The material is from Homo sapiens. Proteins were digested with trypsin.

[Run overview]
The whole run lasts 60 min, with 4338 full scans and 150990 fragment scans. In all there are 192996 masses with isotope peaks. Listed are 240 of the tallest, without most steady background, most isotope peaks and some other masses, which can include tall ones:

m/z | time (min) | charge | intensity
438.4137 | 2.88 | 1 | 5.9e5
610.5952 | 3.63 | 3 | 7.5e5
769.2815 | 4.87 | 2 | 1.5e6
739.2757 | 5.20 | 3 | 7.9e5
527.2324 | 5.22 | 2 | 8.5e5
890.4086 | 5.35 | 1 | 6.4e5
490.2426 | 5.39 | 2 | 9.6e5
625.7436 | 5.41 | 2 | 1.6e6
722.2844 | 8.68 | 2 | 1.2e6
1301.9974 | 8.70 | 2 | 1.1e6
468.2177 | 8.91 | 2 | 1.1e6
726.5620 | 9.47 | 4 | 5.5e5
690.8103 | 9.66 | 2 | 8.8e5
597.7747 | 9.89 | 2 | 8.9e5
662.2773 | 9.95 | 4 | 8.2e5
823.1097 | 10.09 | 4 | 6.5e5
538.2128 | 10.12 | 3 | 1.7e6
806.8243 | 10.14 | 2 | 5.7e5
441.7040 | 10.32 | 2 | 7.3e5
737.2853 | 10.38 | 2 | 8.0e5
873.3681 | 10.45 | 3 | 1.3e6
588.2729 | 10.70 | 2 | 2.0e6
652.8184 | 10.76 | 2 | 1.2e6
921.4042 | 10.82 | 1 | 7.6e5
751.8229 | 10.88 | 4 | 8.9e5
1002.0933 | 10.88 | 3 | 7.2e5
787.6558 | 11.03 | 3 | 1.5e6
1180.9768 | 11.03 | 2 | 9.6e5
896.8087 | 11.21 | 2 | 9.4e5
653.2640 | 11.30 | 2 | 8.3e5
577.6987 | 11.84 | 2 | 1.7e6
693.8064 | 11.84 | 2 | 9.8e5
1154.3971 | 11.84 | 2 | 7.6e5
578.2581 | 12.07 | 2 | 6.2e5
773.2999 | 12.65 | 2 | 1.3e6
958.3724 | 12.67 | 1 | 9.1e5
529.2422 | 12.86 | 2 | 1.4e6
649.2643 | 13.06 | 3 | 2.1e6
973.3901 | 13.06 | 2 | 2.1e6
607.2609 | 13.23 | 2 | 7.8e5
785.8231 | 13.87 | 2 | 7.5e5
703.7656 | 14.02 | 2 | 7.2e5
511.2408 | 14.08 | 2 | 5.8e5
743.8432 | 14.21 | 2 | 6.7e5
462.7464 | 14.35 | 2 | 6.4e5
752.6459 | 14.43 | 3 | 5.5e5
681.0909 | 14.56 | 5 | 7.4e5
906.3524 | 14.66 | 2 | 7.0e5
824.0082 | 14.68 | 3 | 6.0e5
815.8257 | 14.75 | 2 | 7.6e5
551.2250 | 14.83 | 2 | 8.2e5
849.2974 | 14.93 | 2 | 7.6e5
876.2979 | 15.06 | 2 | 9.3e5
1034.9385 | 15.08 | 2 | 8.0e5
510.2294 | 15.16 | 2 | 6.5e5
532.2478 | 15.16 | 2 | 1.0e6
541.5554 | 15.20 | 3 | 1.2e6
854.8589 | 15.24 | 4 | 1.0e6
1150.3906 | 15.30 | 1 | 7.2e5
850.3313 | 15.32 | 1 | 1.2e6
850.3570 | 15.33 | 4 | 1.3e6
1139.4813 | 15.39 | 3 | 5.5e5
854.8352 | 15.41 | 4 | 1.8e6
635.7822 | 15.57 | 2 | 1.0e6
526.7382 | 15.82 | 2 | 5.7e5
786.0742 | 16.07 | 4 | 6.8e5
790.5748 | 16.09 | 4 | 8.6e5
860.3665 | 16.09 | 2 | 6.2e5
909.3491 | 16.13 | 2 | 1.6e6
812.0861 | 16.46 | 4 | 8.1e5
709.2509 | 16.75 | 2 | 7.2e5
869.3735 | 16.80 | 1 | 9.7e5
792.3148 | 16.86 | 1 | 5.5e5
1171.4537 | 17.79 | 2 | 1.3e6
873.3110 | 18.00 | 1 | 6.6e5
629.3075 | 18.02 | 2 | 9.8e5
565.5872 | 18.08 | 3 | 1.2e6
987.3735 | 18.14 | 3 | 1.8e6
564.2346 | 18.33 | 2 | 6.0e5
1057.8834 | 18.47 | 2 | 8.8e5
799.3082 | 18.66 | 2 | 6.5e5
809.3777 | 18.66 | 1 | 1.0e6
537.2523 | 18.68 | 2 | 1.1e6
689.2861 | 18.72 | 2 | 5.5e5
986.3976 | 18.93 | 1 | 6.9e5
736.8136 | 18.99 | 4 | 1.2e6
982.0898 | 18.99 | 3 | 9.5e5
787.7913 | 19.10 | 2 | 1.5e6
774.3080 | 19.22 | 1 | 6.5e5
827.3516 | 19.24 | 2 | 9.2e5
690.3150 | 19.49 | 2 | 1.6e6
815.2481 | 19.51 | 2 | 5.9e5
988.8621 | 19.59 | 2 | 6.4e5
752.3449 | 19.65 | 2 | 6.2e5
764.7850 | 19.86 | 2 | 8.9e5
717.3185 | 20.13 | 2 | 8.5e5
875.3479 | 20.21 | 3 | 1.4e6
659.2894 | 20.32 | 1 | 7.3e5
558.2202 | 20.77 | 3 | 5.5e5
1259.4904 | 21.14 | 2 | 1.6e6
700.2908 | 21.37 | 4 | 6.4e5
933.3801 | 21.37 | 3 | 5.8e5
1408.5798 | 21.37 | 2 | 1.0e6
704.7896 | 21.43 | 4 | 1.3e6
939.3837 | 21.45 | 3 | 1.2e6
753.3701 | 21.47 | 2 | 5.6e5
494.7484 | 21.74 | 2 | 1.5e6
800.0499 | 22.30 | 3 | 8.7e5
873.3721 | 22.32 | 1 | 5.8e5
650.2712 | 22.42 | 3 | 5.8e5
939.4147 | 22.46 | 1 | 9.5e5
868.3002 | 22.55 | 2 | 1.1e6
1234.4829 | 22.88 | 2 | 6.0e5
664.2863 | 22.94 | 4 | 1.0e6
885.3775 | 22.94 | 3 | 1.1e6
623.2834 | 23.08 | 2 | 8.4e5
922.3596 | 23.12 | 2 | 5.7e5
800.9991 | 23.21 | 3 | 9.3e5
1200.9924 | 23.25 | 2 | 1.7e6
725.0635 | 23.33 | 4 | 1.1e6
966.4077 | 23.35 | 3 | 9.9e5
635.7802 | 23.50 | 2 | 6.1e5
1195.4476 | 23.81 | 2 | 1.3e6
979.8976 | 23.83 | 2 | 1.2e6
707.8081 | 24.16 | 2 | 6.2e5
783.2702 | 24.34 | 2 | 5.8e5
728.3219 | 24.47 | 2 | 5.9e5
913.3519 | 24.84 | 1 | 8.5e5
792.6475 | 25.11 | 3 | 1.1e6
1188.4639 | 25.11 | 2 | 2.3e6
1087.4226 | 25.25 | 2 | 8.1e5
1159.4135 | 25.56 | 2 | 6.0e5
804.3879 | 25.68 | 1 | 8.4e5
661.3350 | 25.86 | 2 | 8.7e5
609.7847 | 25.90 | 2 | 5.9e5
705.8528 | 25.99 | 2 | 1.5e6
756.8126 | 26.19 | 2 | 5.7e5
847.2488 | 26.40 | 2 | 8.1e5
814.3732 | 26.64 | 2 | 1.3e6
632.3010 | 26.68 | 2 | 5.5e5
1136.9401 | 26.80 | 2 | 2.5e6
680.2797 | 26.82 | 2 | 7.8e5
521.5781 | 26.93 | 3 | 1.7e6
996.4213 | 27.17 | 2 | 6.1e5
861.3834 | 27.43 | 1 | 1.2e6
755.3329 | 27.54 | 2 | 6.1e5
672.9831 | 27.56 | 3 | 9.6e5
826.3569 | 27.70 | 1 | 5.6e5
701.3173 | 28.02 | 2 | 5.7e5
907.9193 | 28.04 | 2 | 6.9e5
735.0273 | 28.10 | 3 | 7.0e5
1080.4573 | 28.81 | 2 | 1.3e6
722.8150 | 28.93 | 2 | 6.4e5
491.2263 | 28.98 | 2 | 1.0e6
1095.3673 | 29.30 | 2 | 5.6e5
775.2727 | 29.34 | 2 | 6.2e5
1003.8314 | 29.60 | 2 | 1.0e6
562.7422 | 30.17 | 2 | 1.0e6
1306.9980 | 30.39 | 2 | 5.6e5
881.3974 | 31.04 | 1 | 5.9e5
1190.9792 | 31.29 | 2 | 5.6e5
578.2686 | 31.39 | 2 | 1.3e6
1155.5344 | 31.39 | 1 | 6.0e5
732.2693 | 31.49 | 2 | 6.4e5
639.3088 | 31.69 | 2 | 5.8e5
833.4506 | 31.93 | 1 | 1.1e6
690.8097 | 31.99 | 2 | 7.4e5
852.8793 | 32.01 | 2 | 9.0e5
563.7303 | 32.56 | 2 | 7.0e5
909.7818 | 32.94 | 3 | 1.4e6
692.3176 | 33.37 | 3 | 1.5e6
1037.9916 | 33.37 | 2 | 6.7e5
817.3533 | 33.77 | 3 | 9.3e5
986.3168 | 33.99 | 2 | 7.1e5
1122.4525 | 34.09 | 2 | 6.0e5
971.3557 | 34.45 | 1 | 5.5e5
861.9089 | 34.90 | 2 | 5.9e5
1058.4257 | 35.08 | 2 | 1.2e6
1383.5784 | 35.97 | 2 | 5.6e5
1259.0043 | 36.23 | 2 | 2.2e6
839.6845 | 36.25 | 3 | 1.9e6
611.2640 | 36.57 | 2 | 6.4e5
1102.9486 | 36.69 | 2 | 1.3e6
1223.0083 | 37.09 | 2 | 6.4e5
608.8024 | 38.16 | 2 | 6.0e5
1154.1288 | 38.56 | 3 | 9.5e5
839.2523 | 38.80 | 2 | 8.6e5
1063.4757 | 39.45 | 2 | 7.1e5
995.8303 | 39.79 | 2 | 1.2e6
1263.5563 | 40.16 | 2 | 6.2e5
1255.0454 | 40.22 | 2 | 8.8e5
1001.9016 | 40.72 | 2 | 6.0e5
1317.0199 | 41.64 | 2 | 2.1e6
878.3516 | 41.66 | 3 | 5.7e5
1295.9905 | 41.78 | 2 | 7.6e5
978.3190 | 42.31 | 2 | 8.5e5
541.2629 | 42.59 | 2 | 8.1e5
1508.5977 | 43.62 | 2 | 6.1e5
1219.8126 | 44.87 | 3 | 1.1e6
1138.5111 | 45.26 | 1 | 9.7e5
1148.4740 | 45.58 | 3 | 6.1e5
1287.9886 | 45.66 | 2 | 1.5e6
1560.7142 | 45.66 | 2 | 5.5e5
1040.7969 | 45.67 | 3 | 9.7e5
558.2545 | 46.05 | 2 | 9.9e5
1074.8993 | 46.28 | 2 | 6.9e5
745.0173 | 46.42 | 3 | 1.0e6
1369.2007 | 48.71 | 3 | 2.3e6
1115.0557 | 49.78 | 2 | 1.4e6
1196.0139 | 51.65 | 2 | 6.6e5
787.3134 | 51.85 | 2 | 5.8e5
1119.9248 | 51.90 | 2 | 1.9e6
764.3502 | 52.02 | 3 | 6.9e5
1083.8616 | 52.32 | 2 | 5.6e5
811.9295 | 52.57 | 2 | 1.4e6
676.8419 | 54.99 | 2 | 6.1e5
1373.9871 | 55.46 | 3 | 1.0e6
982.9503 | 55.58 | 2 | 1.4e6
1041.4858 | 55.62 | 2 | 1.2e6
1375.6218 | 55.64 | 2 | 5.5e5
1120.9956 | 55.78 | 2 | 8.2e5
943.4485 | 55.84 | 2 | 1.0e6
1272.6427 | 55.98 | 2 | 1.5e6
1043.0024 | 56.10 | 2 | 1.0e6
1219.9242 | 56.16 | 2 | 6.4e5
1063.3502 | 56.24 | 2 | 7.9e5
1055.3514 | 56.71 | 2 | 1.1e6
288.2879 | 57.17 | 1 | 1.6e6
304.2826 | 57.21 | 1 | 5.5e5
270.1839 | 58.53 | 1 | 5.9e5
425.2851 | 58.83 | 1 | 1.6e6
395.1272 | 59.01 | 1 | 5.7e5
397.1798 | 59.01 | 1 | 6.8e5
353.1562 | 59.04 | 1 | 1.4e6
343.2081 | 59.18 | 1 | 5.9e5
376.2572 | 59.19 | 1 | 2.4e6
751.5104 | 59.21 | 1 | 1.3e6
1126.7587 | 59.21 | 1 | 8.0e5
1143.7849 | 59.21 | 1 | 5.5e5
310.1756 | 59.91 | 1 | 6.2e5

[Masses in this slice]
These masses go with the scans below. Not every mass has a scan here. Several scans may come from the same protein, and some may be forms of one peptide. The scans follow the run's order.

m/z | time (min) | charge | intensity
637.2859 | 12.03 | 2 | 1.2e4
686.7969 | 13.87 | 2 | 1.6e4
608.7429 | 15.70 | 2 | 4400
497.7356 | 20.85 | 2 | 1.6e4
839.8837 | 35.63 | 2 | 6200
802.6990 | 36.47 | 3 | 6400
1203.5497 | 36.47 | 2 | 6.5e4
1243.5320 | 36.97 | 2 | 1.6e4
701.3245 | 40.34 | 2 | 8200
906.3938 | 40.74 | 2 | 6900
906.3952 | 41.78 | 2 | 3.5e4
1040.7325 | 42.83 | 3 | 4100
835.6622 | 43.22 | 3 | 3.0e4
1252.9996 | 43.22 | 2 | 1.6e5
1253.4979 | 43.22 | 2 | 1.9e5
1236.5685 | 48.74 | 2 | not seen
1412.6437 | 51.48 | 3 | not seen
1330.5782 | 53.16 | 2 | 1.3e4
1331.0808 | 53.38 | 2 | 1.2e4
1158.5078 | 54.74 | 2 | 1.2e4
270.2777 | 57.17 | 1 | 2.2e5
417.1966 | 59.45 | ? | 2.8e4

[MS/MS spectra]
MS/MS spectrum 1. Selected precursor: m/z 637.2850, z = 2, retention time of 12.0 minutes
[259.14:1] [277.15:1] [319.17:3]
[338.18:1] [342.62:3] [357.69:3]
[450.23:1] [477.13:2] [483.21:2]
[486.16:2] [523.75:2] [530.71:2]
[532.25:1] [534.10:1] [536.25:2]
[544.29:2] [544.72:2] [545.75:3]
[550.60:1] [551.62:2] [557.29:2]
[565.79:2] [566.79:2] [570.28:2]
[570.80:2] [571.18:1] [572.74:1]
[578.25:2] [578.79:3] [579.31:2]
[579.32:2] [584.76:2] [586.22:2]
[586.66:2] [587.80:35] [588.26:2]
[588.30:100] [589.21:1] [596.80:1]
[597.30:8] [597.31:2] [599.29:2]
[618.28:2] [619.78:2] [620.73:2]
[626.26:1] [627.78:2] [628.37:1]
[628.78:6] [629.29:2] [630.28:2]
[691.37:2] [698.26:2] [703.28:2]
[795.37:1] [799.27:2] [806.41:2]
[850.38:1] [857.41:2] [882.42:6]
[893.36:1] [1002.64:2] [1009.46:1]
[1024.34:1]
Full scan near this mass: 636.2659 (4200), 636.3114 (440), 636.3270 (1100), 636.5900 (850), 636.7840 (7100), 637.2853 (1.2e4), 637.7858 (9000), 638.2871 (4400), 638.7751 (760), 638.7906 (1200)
Ranked matches:
- LYSGRPNS[Phospho]GSR 80%
- LYSGRPNSGS[Phospho]R 5%
- something else 15%
Too few site-determining ions to place the modification firmly.
Source protein: Smoothelin (SMTN, P53814)
Fragment assignments under the best match: 319.17 is y3, 486.16 is y4, 277.15 is b2, 599.29 is y6-H3PO4, 893.36 is y8-NH3, 450.23 is y9-H3PO4²⁺, 259.14 is b2-H2O, 857.41 is b8-H3PO4, 588.30 is parent-H3PO4²⁺, 628.78 is parent-NH3²⁺

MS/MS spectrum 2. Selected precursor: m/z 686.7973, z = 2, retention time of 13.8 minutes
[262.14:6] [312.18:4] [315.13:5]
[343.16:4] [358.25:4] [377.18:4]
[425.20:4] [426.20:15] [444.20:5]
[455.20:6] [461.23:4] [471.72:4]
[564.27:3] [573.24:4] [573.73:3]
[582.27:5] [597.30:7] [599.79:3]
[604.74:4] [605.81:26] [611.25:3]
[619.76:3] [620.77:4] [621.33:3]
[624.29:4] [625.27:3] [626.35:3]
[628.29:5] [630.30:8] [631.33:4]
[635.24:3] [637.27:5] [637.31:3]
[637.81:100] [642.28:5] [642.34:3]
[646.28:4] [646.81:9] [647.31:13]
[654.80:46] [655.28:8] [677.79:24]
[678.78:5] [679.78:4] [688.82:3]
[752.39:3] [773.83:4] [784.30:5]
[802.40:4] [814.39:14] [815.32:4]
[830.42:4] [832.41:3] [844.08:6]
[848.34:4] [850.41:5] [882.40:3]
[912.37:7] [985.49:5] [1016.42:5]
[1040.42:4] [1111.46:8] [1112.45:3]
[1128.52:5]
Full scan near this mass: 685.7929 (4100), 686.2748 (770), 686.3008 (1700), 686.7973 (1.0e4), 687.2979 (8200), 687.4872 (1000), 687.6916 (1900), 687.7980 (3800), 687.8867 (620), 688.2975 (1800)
Ranked matches:
- RAES[Phospho]M[Oxidation]LQQADK 99%
Source protein: Plastin-3 (PLS3, P13797)
Fragment assignments: 262.14 is y2, 461.23 is y4, 1016.42 is y8, 784.30 is b6, 912.37 is b7, 1040.42 is b8, 1111.46 is b9, 426.20 is b4-H3PO4, 573.24 is b5-H3PO4, 814.39 is b7-H3PO4, 471.72 is b8-H3PO4²⁺, 1128.52 is b10-H3PO4, 604.74 is b10-H2O²⁺, 637.81 is parent-H3PO4²⁺, 654.80 is parent-CH4SO²⁺, 677.79 is parent-H2O²⁺

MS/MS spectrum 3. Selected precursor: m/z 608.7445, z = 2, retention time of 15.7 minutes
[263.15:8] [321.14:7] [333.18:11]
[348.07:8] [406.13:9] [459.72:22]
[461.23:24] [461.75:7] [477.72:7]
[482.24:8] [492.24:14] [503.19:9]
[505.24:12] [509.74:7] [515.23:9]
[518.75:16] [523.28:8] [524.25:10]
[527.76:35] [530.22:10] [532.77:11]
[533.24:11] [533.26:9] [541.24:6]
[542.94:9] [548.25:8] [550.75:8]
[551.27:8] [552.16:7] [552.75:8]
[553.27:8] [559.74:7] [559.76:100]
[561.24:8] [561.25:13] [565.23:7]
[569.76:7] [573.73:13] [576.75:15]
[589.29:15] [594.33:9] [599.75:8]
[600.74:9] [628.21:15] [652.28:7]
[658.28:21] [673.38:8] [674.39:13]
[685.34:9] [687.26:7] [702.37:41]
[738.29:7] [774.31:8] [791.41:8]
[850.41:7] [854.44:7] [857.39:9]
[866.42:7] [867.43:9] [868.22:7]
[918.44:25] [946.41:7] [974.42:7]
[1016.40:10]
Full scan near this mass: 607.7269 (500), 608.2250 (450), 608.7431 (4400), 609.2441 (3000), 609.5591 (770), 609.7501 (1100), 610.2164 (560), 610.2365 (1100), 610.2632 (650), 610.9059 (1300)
Ranked matches:
- AES[Phospho]M[Oxidation]LQQADK 99%
Source protein: Plastin-3 (PLS3, P13797)
Fragment assignments: 461.23 is y4, 589.29 is y5, 702.37 is y6, 1016.40 is y8, 628.21 is b5, 685.34 is y6-NH3, 918.44 is y8-H3PO4, 459.72 is y8-H3PO4²⁺, 530.22 is b5-H3PO4, 658.28 is b6-H3PO4, 857.39 is b8-H3PO4, 559.76 is parent-H3PO4²⁺, 599.75 is parent-H2O²⁺

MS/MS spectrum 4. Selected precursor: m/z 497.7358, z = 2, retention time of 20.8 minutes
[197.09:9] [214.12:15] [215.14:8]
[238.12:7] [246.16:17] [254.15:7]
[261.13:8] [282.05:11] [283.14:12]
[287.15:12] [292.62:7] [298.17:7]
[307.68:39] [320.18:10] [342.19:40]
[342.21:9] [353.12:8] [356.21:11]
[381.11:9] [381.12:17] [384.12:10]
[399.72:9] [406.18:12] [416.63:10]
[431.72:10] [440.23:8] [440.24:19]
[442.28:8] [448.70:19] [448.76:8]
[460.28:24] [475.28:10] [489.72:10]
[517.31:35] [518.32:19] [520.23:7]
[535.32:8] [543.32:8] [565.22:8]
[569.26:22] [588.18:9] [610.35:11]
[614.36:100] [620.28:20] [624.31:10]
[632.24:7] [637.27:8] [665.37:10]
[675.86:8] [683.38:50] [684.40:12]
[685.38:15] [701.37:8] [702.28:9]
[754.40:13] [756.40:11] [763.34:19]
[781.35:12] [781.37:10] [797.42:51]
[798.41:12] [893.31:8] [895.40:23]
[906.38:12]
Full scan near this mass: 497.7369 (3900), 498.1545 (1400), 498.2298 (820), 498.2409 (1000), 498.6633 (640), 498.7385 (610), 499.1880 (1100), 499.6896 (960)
Ranked matches:
- VNS[Phospho]PGTLAR 99%
Source protein: Smoothelin (SMTN, P53814)
Fragment assignments: 246.16 is y2, 460.28 is y4, 517.31 is y5, 614.36 is y6, 307.68 is y6²⁺, 781.37 is y7, 895.40 is y8, 214.12 is b2, 381.11 is b3, 342.21 is y3-NH3, 442.28 is y4-H2O, 683.38 is y7-H3PO4, 763.34 is y7-H2O, 342.19 is y7-H3PO4²⁺, 797.42 is y8-H3PO4, 197.09 is b2-NH3, 283.14 is b3-H3PO4, 353.12 is a3, 448.76 is parent-H3PO4²⁺, 215.14 is TL internal

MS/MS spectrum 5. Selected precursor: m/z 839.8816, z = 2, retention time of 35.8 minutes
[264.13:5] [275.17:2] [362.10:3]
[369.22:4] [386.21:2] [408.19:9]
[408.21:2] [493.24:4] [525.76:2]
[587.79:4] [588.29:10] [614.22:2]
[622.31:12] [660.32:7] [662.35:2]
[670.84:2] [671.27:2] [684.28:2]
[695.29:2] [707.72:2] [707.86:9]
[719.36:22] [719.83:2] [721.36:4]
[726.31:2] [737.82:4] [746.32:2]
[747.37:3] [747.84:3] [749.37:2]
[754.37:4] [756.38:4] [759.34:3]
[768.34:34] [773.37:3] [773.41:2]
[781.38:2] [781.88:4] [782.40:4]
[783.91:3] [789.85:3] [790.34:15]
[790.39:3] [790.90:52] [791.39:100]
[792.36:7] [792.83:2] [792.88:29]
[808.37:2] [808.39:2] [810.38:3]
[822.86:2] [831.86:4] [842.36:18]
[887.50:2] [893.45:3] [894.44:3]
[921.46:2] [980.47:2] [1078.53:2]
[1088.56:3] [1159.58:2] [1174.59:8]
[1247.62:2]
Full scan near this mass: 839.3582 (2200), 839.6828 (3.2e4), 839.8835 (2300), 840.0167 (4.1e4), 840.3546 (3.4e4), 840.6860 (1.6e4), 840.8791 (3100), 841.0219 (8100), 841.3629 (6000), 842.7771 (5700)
Ranked matches:
- S[Phospho]PPASASDLIEQQQK 95%
Source protein: Striatin-interacting protein 1 (STRIP1, Q5VSL9)
Fragment assignments: 275.17 is y2, 660.32 is y5, 773.41 is y6, 1088.56 is y9, 1159.58 is y10, 707.86 is y13²⁺, 756.38 is y14²⁺, 362.10 is b3, 386.21 is y3-NH3, 747.37 is y14-H2O²⁺, 264.13 is b3-H3PO4, 493.24 is b6-H3PO4, 695.29 is b8-H3PO4, 808.39 is b9-H3PO4, 921.46 is b10-H3PO4, 790.90 is parent-H3PO4²⁺

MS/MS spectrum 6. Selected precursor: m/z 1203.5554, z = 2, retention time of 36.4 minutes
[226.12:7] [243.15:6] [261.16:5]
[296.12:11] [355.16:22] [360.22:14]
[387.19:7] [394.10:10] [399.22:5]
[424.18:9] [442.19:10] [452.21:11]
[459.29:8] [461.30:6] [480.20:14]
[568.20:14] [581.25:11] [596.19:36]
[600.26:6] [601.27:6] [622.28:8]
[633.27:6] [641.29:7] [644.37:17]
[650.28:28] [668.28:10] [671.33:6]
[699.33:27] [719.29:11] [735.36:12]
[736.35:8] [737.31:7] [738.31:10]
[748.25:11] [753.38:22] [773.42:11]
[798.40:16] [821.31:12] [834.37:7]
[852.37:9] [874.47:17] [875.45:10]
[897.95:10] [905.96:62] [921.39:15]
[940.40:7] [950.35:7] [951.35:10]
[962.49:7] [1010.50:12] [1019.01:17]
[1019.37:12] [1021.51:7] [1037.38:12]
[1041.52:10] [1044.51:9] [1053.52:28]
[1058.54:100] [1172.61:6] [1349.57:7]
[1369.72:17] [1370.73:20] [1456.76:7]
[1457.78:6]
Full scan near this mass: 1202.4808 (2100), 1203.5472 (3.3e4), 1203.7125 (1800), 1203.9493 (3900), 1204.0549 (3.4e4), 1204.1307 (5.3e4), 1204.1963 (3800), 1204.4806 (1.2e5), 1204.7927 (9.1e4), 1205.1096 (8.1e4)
Ranked matches:
- TTS[Phospho]PEPQESPTLPSTEGQVVNK 90%
- T[Phospho]TSPEPQESPTLPSTEGQVVNK 5%
Too few site-determining ions to place the modification firmly.
Source protein: Smoothelin (SMTN, P53814)
Fragment assignments under the best match: 261.16 is y2, 360.22 is y3, 459.29 is y4, 644.37 is y6, 773.42 is y7, 874.47 is y8, 1058.54 is y10, 1369.72 is y13, 1456.76 is y14, 905.96 is y17²⁺, 1019.01 is y19²⁺, 596.19 is b5, 821.31 is b7, 950.35 is b8, 1037.38 is b9, 1041.52 is y10-NH3, 1010.50 is y19-NH3²⁺, 1053.52 is y20-H3PO4²⁺, 852.37 is b8-H3PO4, 1019.37 is b9-H2O, 226.12 is PQ internal, 355.16 is EPQ internal, 394.10 is S[Phospho]PE internal, 399.22 is SPTL internal, 452.21 is PEPQ internal, 600.26 is PSTEGQ internal, 668.28 is PEPQES internal, 1370.73 is y13 13C

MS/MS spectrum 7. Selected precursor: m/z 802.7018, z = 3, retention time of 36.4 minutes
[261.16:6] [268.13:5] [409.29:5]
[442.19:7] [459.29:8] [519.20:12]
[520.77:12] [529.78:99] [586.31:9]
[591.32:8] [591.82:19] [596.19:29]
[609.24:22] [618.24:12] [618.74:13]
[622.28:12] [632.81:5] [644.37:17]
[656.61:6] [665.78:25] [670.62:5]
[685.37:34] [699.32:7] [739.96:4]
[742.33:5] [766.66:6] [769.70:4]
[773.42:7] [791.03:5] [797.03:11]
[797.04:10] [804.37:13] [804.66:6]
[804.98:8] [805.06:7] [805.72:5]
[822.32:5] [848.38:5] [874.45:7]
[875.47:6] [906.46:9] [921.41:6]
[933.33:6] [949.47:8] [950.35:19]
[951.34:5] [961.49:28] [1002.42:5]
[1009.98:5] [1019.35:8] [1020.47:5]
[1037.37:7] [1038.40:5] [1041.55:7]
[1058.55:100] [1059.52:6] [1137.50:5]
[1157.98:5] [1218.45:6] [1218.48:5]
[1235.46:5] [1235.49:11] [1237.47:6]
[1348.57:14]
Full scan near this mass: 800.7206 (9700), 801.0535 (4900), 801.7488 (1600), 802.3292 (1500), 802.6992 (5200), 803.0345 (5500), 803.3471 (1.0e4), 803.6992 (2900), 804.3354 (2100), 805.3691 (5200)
The same neutral mass as scan 6, at another charge and at about the same time. Shared peaks include scan 6's b8, b9, y2, y4, y6, y7, y8 and y10.
Ranked matches:
- TTS[Phospho]PEPQESPTLPSTEGQVVNK 75%
- T[Phospho]TSPEPQESPTLPSTEGQVVNK 15%
- TT[Phospho]SPEPQESPTLPSTEGQVVNK 10%
Too few site-determining ions to place the modification firmly.
Source protein: Smoothelin (SMTN, P53814)
Fragment assignments under the best match: 261.16 is y2, 459.29 is y4, 644.37 is y6, 773.42 is y7, 874.45 is y8, 961.49 is y9, 1058.55 is y10, 529.78 is y10²⁺, 586.31 is y11²⁺, 685.37 is y13²⁺, 596.19 is b5, 950.35 is b8, 1037.37 is b9, 1235.49 is b11, 1348.57 is b12, 520.77 is y10-H2O²⁺, 933.33 is b8-NH3, 1019.35 is b9-H2O, 1137.50 is b11-H3PO4, 1218.45 is b11-NH3, 797.03 is parent-NH3³⁺, 442.19 is PQES internal

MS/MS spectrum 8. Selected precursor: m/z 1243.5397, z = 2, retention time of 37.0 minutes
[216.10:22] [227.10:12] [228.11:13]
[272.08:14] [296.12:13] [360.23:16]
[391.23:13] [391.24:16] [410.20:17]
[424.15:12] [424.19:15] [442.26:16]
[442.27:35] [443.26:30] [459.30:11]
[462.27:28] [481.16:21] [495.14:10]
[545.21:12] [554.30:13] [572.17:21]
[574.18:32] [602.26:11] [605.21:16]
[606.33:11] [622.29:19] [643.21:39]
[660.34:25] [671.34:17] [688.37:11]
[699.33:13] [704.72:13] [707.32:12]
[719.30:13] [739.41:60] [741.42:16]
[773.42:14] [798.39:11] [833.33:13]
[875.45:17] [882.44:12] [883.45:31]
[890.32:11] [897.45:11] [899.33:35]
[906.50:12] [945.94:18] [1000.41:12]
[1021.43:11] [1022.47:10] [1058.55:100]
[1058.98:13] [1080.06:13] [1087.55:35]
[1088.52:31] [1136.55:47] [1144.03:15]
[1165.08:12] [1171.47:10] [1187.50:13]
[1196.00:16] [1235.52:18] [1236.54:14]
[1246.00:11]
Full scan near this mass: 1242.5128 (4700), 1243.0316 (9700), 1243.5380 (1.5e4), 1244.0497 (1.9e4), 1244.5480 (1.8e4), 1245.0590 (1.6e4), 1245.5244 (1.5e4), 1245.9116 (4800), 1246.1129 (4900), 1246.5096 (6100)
Ranked matches:
- TTS[Phospho]PEPQES[Phospho]PTLPSTEGQVVNK 45%
- T[Phospho]TSPEPQES[Phospho]PTLPSTEGQVVNK 25%
- TT[Phospho]SPEPQES[Phospho]PTLPSTEGQVVNK 5%
- something else 25%
Too few site-determining ions to place the modification firmly.
Source protein: Smoothelin (SMTN, P53814), if the peptide is right
Fragment assignments under the best match: 360.23 is y3, 459.30 is y4, 773.42 is y7, 1058.55 is y10, 945.94 is y17²⁺, 1058.98 is y19²⁺, 442.27 is y4-NH3, 1144.03 is y21-H3PO4²⁺

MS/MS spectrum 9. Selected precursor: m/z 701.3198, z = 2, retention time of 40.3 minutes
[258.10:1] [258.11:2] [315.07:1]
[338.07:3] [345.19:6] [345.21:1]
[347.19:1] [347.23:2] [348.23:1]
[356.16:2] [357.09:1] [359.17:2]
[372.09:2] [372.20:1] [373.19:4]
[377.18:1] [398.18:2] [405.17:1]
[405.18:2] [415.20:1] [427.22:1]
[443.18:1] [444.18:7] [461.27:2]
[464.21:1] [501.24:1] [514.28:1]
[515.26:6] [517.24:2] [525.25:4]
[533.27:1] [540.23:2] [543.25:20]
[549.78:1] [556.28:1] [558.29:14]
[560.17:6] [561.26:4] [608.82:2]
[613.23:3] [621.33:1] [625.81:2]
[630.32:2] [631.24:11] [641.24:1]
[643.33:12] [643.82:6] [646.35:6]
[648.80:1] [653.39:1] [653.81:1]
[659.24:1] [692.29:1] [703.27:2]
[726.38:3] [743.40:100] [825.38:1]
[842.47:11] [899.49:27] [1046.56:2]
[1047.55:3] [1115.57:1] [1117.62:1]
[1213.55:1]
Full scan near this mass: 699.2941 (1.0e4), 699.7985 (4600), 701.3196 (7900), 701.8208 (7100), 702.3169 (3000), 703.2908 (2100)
Ranked matches:
- STS[Phospho]FGVPNANSIK 98%
Source protein: Smoothelin (SMTN, P53814)
Fragment assignments: 347.23 is y3, 461.27 is y4, 646.35 is y6, 743.40 is y7, 372.20 is y7²⁺, 842.47 is y8, 899.49 is y9, 1046.56 is y10, 1213.55 is y11, 560.17 is b5, 659.24 is b6, 726.38 is y7-NH3, 515.26 is y10-NH3²⁺, 1115.57 is y11-H3PO4, 558.29 is y11-H3PO4²⁺, 608.82 is y12-H3PO4²⁺, 648.80 is y12-H2O²⁺, 258.11 is b3-H3PO4, 338.07 is b3-H2O, 405.18 is b4-H3PO4, 561.26 is b6-H3PO4, 641.24 is b6-H2O, 631.24 is a6, 372.09 is S[Phospho]FG internal

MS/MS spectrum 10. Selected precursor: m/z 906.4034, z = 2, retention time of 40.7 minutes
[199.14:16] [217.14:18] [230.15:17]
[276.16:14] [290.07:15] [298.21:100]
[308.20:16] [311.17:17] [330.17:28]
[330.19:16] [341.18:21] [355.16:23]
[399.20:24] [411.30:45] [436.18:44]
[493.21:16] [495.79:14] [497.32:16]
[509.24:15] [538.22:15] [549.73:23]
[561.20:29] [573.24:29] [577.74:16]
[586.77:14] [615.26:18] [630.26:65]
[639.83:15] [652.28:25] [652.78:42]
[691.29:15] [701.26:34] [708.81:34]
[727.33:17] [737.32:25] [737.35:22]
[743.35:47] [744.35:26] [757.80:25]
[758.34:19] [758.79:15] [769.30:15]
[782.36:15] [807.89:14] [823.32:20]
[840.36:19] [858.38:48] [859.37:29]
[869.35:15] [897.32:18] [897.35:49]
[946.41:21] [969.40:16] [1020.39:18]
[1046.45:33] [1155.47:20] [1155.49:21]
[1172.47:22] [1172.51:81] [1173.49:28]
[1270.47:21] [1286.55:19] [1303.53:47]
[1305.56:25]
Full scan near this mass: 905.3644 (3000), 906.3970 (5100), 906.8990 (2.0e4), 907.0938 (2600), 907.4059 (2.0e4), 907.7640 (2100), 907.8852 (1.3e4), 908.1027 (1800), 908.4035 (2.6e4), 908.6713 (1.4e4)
Ranked matches:
- VVVLMGS[Phospho]TSDLGHC[Carbamidomethyl]EK 90%
- VVVLMGSTS[Phospho]DLGHC[Carbamidomethyl]EK 5%
Too few site-determining ions to place the modification firmly.
Source protein: Bifunctional phosphoribosylaminoimidazole carboxylase/phosphoribosylaminoimidazole succinocarboxamide synthetase (PAICS, P22234)
Fragment assignments under the best match: 276.16 is y2, 436.18 is y3, 573.24 is y4, 630.26 is y5, 743.35 is y6, 858.38 is y7, 1046.45 is y9, 1270.47 is y11, 701.26 is y12²⁺, 757.80 is y13²⁺, 199.14 is b2, 298.21 is b3, 411.30 is b4, 840.36 is y7-H2O, 1172.51 is y11-H3PO4, 1303.53 is y12-H3PO4, 652.28 is y12-H3PO4²⁺, 708.81 is y13-H3PO4²⁺, 758.34 is y14-H3PO4²⁺, 807.89 is y15-H3PO4²⁺, 639.83 is b13-H3PO4²⁺

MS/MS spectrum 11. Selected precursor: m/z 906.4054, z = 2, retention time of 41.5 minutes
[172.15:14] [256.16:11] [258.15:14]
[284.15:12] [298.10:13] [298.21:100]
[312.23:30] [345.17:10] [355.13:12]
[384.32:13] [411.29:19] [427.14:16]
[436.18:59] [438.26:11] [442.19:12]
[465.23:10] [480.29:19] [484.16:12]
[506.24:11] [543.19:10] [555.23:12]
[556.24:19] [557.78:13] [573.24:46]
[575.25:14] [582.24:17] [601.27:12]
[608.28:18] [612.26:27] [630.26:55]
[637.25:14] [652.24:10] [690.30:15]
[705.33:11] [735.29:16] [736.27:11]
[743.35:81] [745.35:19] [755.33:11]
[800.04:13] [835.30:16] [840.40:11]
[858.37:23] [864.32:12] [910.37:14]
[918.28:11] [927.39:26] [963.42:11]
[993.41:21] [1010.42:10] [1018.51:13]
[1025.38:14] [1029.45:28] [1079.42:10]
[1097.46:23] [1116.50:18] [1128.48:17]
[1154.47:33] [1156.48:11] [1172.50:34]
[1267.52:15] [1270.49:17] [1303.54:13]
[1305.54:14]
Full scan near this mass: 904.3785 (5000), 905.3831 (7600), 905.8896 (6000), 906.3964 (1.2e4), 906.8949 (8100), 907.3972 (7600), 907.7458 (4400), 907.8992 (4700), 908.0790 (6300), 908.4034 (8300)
Same precursor as scan 10. A modification may sit on another residue here, which would move the fragments between the two sites. Recurring here: that scan's b3, b4, y3, y4, y5, y6, y7 and y11.
Ranked matches:
- VVVLMGSTS[Phospho]DLGHC[Carbamidomethyl]EK 90%
- VVVLMGS[Phospho]TSDLGHC[Carbamidomethyl]EK 5%
Too few site-determining ions to place the modification firmly.
Source protein: Bifunctional phosphoribosylaminoimidazole carboxylase/phosphoribosylaminoimidazole succinocarboxamide synthetase (PAICS, P22234)
Fragment assignments under the best match: 436.18 is y3, 573.24 is y4, 630.26 is y5, 743.35 is y6, 858.37 is y7, 1025.38 is y8, 1270.49 is y11, 298.21 is b3, 411.29 is b4, 555.23 is y4-H2O, 612.26 is y5-H2O, 927.39 is y8-H3PO4, 1172.50 is y11-H3PO4, 1303.54 is y12-H3PO4, 312.23 is VVL internal, 427.14 is HC[Carbamidomethyl]E internal, 484.16 is GHC[Carbamidomethyl]E internal

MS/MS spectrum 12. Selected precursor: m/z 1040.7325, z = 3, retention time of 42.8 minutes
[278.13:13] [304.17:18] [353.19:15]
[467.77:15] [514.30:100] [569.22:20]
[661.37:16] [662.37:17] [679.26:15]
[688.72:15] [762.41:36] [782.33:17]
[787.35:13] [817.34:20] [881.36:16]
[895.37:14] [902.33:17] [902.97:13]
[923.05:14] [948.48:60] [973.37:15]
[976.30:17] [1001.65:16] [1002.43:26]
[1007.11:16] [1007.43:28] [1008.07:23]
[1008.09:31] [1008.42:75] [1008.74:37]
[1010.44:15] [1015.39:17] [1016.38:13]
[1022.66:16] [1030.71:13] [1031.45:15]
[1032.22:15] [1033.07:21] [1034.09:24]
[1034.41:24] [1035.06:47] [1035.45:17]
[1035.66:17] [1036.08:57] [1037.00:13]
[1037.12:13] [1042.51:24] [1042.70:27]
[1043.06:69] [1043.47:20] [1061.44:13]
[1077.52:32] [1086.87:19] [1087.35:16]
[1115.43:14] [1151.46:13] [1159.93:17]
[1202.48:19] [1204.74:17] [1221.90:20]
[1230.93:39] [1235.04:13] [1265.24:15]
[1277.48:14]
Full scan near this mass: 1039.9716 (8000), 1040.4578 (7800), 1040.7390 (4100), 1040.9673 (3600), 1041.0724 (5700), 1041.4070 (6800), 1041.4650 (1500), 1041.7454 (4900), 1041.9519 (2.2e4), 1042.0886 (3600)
Ranked matches:
- ADDS[Phospho]REEEEENDDDNSLEGETFPLER 55%
- ADDSREEEEENDDDNS[Phospho]LEGETFPLER 5%
- something else 40%
Too few site-determining ions to place the modification firmly.
Source protein: Striatin-interacting protein 1 (STRIP1, Q5VSL9), if the peptide is right
Fragment assignments under the best match: 514.30 is y4, 661.37 is y5, 762.41 is y6, 948.48 is y8, 1077.52 is y9, 1086.87 is b18²⁺, 973.37 is b17-H3PO4²⁺, 1221.90 is b21-NH3²⁺, 1008.09 is parent-H3PO4³⁺, 1035.06 is parent-NH3³⁺, 1008.42 is parent-H3PO4³⁺ 13C

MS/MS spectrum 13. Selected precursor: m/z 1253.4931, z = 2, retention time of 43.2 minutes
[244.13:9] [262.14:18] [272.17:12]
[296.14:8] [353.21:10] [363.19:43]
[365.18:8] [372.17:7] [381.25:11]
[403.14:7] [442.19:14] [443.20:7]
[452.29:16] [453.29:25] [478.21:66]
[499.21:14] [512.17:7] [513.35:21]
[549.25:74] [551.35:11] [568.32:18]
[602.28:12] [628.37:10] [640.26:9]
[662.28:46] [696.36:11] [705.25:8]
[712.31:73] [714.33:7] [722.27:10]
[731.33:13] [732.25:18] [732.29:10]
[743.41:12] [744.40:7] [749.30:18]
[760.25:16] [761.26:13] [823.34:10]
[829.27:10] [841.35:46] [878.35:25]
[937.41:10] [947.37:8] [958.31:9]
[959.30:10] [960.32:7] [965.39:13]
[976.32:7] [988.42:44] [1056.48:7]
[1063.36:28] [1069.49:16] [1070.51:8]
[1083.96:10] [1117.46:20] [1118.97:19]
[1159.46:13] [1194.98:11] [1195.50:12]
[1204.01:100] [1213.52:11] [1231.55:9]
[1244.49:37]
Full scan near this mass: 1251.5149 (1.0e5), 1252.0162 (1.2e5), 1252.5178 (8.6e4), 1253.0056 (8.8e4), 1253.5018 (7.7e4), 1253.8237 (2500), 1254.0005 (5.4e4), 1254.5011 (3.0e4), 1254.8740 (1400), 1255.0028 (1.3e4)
Ranked matches:
- KDS[Phospho]EGYSESPDLEFEYADTDK as its M+1 isotope 98%
Source protein: Striatin-interacting protein 1 (STRIP1, Q5VSL9)
Fragment assignments: 262.14 is y2, 363.19 is y3, 478.21 is y4, 549.25 is y5, 712.31 is y6, 841.35 is y7, 988.42 is y8, 1117.46 is y9, 244.13 is b2, 760.25 is b6, 976.32 is b8, 1063.36 is b9, 823.34 is y7-H2O, 1213.52 is y10-NH3, 442.19 is b4-H3PO4, 499.21 is b5-H3PO4, 662.28 is b6-H3PO4, 749.30 is b7-H3PO4, 829.27 is b7-H2O, 878.35 is b8-H3PO4, 958.31 is b8-H2O, 959.30 is b8-NH3, 965.39 is b9-H3PO4, 732.25 is a6, 1204.01 is parent-H3PO4²⁺, 1244.49 is parent-NH3²⁺, 602.28 is PDLEF internal

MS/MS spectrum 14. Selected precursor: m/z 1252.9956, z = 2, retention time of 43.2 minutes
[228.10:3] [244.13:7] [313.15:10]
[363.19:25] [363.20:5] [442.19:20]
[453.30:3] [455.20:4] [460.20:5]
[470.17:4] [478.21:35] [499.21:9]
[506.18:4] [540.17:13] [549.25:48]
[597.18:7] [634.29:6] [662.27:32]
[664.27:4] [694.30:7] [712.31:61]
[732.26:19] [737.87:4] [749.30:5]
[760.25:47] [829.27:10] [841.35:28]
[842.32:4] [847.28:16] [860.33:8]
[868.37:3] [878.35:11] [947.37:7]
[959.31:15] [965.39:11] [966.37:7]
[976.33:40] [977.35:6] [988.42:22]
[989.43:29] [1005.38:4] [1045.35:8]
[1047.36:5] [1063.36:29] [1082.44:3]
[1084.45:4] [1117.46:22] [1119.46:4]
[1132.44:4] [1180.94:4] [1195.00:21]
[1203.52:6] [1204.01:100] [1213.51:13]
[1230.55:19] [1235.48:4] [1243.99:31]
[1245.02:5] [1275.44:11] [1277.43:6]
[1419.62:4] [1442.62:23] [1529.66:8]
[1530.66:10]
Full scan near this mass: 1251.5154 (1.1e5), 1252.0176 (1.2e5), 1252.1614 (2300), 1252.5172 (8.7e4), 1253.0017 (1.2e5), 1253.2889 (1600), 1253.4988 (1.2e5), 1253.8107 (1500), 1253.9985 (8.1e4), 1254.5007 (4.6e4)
Ranked matches:
- KDS[Phospho]EGYSESPDLEFEYADTDK 98%
Source protein: Striatin-interacting protein 1 (STRIP1, Q5VSL9)
Fragment assignments: 363.19 is y3, 478.21 is y4, 549.25 is y5, 712.31 is y6, 841.35 is y7, 988.42 is y8, 1117.46 is y9, 1230.55 is y10, 1442.62 is y12, 1529.66 is y13, 244.13 is b2, 540.17 is b4, 597.18 is b5, 760.25 is b6, 847.28 is b7, 976.33 is b8, 1063.36 is b9, 1275.44 is b11, 460.20 is y4-H2O, 694.30 is y6-H2O, 1213.51 is y10-NH3, 1082.44 is y19-H3PO4²⁺, 313.15 is b3-H3PO4, 442.19 is b4-H3PO4, 499.21 is b5-H3PO4, 662.27 is b6-H3PO4, 749.30 is b7-H3PO4, 829.27 is b7-H2O, 878.35 is b8-H3PO4, 965.39 is b9-H3PO4, 1045.35 is b9-H2O, 1005.38 is b17-H2O²⁺, 732.26 is a6, 1204.01 is parent-H3PO4²⁺, 1243.99 is parent-H2O²⁺, 1530.66 is y13 13C

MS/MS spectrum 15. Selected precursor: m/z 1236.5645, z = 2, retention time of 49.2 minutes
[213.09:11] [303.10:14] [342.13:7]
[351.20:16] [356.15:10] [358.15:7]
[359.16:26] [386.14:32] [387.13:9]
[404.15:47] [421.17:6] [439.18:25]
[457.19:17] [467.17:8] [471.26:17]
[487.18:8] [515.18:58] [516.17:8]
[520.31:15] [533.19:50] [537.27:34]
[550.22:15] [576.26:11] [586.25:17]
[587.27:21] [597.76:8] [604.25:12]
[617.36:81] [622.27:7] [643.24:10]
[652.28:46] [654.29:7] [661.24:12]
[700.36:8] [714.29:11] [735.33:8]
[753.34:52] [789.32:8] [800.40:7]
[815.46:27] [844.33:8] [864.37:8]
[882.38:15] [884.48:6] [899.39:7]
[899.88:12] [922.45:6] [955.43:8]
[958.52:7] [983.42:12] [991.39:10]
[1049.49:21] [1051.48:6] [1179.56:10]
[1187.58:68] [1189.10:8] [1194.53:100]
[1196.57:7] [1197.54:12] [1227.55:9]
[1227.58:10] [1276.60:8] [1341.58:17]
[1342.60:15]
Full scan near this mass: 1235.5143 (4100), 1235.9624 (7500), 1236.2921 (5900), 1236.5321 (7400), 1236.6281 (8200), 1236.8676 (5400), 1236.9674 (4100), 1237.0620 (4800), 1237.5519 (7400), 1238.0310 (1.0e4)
Ranked matches:
- RSDLDLGYEPEGSAS[Phospho]PTPPYLK 75%
- RSDLDLGYEPEGS[Phospho]ASPTPPYLK 15%
Too few site-determining ions to place the modification firmly.
Source protein: Axin-1 (AXIN1, O15169)
Fragment assignments under the best match: 520.31 is y4, 617.36 is y5, 815.46 is y7, 1197.54 is y11, 359.16 is b3, 587.27 is b5, 700.36 is b6, 1049.49 is b9, 884.48 is y8-H3PO4, 1187.58 is parent-H3PO4²⁺, 1227.55 is parent-H2O²⁺, 471.26 is PPYL internal

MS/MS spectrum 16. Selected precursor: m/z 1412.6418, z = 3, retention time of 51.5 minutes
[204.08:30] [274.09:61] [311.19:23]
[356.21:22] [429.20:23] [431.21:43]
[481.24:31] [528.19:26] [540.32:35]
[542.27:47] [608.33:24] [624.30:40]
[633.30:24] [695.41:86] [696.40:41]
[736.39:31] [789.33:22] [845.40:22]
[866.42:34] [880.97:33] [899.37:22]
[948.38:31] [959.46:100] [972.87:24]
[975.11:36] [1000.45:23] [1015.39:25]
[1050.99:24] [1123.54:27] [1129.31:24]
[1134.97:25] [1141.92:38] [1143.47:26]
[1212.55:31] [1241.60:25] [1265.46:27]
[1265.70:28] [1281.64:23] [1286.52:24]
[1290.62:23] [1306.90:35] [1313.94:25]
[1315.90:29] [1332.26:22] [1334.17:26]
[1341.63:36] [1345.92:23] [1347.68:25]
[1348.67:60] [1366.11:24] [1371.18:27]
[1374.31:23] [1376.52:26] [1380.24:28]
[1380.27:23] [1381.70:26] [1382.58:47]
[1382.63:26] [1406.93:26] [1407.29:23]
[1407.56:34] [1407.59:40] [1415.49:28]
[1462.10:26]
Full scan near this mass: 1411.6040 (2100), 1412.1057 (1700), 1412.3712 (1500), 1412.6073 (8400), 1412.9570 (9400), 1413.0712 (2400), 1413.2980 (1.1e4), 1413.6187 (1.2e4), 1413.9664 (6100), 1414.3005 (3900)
Ranked matches: not identified

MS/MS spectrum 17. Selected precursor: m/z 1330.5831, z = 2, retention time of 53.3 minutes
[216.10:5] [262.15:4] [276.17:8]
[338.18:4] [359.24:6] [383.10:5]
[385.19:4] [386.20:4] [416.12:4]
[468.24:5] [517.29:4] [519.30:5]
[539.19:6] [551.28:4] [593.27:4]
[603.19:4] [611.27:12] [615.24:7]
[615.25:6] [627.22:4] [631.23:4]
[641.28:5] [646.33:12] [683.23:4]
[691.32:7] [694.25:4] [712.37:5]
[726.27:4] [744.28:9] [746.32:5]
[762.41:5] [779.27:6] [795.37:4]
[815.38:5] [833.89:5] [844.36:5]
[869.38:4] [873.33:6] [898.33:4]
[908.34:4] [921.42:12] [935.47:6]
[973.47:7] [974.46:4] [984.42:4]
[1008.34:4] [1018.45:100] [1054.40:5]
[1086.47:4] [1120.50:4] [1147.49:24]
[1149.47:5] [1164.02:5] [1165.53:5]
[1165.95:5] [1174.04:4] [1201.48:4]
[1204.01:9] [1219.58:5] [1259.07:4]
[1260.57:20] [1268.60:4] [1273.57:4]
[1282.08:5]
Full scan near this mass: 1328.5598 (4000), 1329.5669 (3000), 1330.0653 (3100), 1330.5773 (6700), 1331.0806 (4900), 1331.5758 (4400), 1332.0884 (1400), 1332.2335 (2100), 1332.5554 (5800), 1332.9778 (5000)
Ranked matches:
- NTS[Phospho]VGSTSTGVESILEPC[Carbamidomethyl]DEIEQK 60%
- NTSVGSTS[Phospho]TGVESILEPC[Carbamidomethyl]DEIEQK 10%
- NTSVGSTSTGVES[Phospho]ILEPC[Carbamidomethyl]DEIEQK 5%
- NTSVGS[Phospho]TSTGVESILEPC[Carbamidomethyl]DEIEQK 5%
- something else 20%
Too few site-determining ions to place the modification firmly.
Source protein: EEIG family member 2 (EEIG2, Q5T8I3), if the peptide is right
Fragment assignments under the best match: 517.29 is y4, 646.33 is y5, 1018.45 is y8, 1147.49 is y9, 1260.57 is y10, 795.37 is y13²⁺, 1273.57 is y23²⁺, 216.10 is b2, 383.10 is b3, 539.19 is b5, 386.20 is y3-H2O, 1174.04 is y22-H3PO4²⁺, 898.33 is b9-NH3, 973.47 is b11-H3PO4, 1054.40 is b11-NH3, 744.28 is PC[Carbamidomethyl]DEIE internal

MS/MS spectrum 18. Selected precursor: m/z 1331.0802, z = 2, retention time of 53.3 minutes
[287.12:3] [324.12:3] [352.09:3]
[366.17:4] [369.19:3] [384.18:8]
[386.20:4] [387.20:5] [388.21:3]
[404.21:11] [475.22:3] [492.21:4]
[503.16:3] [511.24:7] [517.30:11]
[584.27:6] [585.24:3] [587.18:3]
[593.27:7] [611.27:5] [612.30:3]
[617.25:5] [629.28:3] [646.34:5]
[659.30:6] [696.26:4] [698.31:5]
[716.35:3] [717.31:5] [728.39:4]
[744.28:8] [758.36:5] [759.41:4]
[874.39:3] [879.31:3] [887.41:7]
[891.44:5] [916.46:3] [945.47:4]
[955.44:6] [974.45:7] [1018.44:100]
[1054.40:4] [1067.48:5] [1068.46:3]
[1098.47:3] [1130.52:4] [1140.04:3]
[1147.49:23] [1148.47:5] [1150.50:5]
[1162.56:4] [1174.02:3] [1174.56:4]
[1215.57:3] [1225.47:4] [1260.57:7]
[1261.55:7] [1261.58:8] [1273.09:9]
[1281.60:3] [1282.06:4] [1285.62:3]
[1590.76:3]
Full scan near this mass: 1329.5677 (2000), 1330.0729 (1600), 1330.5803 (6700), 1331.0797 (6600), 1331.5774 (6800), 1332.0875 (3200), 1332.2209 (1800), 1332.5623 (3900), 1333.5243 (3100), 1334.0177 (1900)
Ranked matches:
- NTSVGSTSTGVES[Phospho]ILEPC[Carbamidomethyl]DEIEQK as its M+1 isotope 35%
- NTSVGSTS[Phospho]TGVESILEPC[Carbamidomethyl]DEIEQK as its M+1 isotope 15%
- NTSVGSTST[Phospho]GVESILEPC[Carbamidomethyl]DEIEQK as its M+1 isotope 10%
- NTSVGS[Phospho]TSTGVESILEPC[Carbamidomethyl]DEIEQK as its M+1 isotope 10%
- something else 30%
Too few site-determining ions to place the modification firmly.
Source protein: EEIG family member 2 (EEIG2, Q5T8I3), if the peptide is right
Fragment assignments under the best match: 404.21 is y3, 517.30 is y4, 646.34 is y5, 1018.44 is y8, 1147.49 is y9, 1260.57 is y10, 386.20 is y3-H2O, 1130.52 is y21-H3PO4²⁺, 384.18 is b4-H2O, 874.39 is b10-H2O, 1281.60 is parent-H3PO4²⁺, 744.28 is PC[Carbamidomethyl]DEIE internal

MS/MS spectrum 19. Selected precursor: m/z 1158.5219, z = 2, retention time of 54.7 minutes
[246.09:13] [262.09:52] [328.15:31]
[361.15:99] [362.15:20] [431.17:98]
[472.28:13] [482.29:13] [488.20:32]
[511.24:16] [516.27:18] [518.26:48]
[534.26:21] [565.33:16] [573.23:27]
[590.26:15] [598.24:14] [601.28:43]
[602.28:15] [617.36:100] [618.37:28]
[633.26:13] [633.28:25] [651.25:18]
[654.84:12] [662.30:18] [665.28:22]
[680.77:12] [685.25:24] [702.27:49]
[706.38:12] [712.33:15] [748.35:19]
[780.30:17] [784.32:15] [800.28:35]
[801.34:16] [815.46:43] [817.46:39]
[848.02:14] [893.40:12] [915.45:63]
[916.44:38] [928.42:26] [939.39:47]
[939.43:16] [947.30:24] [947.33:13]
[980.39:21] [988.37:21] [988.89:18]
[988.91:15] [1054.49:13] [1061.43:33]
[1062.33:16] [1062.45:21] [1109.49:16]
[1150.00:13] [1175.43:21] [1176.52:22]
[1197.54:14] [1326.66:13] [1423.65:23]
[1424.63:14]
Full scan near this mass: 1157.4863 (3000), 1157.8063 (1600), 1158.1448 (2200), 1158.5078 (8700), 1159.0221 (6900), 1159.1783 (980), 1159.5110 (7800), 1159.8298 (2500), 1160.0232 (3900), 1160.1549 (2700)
Ranked matches:
- SDLDLGYEPEGSAS[Phospho]PTPPYLK 80%
- SDLDLGYEPEGS[Phospho]ASPTPPYLK 10%
Too few site-determining ions to place the modification firmly.
Source protein: Axin-1 (AXIN1, O15169)
Fragment assignments under the best match: 617.36 is y5, 815.46 is y7, 1197.54 is y11, 1423.65 is y13, 712.33 is y13²⁺, 431.17 is b4, 601.28 is b6, 893.40 is b8, 1176.52 is b11, 1150.00 is parent-NH3²⁺

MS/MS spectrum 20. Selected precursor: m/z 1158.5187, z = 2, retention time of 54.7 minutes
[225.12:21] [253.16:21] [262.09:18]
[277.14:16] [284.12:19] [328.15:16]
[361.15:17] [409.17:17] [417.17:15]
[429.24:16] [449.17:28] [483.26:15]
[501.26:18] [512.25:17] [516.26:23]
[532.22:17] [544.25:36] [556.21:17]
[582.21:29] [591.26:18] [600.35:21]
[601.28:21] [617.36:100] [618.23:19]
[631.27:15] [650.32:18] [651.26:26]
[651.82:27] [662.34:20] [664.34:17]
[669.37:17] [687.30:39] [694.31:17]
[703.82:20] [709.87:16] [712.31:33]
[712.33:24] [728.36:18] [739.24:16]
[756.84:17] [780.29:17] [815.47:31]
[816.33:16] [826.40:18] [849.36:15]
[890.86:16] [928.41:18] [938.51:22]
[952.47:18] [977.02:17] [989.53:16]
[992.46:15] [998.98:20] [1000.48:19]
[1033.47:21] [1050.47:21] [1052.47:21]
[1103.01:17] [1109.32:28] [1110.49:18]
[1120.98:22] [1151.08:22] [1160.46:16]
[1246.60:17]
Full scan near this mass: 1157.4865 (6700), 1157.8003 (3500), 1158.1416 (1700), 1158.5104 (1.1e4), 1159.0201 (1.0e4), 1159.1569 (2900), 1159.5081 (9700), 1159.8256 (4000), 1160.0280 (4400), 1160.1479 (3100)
Ranked matches:
- SDLDLGYEPEGSAS[Phospho]PTPPYLK 70%
- SDLDLGYEPEGS[Phospho]ASPTPPYLK 15%
- something else 15%
Too few site-determining ions to place the modification firmly.
Source protein: Axin-1 (AXIN1, O15169)
Fragment assignments under the best match: 617.36 is y5, 815.47 is y7, 712.33 is y13²⁺, 544.25 is b5, 601.28 is b6, 703.82 is y13-NH3²⁺, 516.26 is a5

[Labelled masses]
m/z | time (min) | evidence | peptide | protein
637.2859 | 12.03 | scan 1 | LYSGRPNS[Phospho]GSR (site uncertain) | SMTN
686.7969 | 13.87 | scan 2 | RAES[Phospho]M[Oxidation]LQQADK | PLS3
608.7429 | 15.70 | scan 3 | AES[Phospho]M[Oxidation]LQQADK | PLS3
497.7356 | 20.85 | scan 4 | VNS[Phospho]PGTLAR | SMTN
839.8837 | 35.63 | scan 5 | S[Phospho]PPASASDLIEQQQK | STRIP1
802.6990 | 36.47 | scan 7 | TTS[Phospho]PEPQESPTLPSTEGQVVNK (site uncertain) | SMTN
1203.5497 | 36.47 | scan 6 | TTS[Phospho]PEPQESPTLPSTEGQVVNK (site uncertain) | SMTN
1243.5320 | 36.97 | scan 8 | TTS[Phospho]PEPQES[Phospho]PTLPSTEGQVVNK (only a guess) | SMTN, if the peptide is right
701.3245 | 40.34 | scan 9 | STS[Phospho]FGVPNANSIK | SMTN
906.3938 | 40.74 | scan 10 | VVVLMGS[Phospho]TSDLGHC[Carbamidomethyl]EK (site uncertain) | PAICS
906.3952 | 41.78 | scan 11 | VVVLMGSTS[Phospho]DLGHC[Carbamidomethyl]EK (site uncertain) | PAICS
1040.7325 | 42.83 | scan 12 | ADDS[Phospho]REEEEENDDDNSLEGETFPLER (uncertain) | STRIP1, if the peptide is right
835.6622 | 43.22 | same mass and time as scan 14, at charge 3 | KDS[Phospho]EGYSESPDLEFEYADTDK | STRIP1
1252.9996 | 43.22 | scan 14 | KDS[Phospho]EGYSESPDLEFEYADTDK | STRIP1
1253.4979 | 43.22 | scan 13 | KDS[Phospho]EGYSESPDLEFEYADTDK as its M+1 isotope | STRIP1
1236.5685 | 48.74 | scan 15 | RSDLDLGYEPEGSAS[Phospho]PTPPYLK (site uncertain) | AXIN1
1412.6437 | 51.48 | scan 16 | not assigned | -
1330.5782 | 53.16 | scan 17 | NTS[Phospho]VGSTSTGVESILEPC[Carbamidomethyl]DEIEQK (uncertain) | EEIG2, if the peptide is right
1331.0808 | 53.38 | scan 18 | NTSVGSTSTGVES[Phospho]ILEPC[Carbamidomethyl]DEIEQK as its M+1 isotope (only a guess) | EEIG2, if the peptide is right
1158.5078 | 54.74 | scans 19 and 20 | SDLDLGYEPEGSAS[Phospho]PTPPYLK (site uncertain) | AXIN1
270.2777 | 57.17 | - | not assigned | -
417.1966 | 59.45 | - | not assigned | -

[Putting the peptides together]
- Scans 1, 4, 6, 7 and 9: 4 peptides of Smoothelin (SMTN, P53814). These scans cover residues 132-142, 243-264, 512-520 and 790-802 of its 917 residues. Scan 8 may belong here too.
- Scans 2 and 3: 2 peptides of Plastin-3 (PLS3, P13797). These scans cover residues 336-346 of its 630 residues.
- Scans 5, 13 and 14: 2 peptides of Striatin-interacting protein 1 (STRIP1, Q5VSL9). These scans cover residues 57-77 and 335-349 of its 837 residues. Scan 12 may belong here too.
- Scans 15, 19 and 20: 2 peptides of Axin-1 (AXIN1, O15169). These scans cover residues 63-84 of its 862 residues.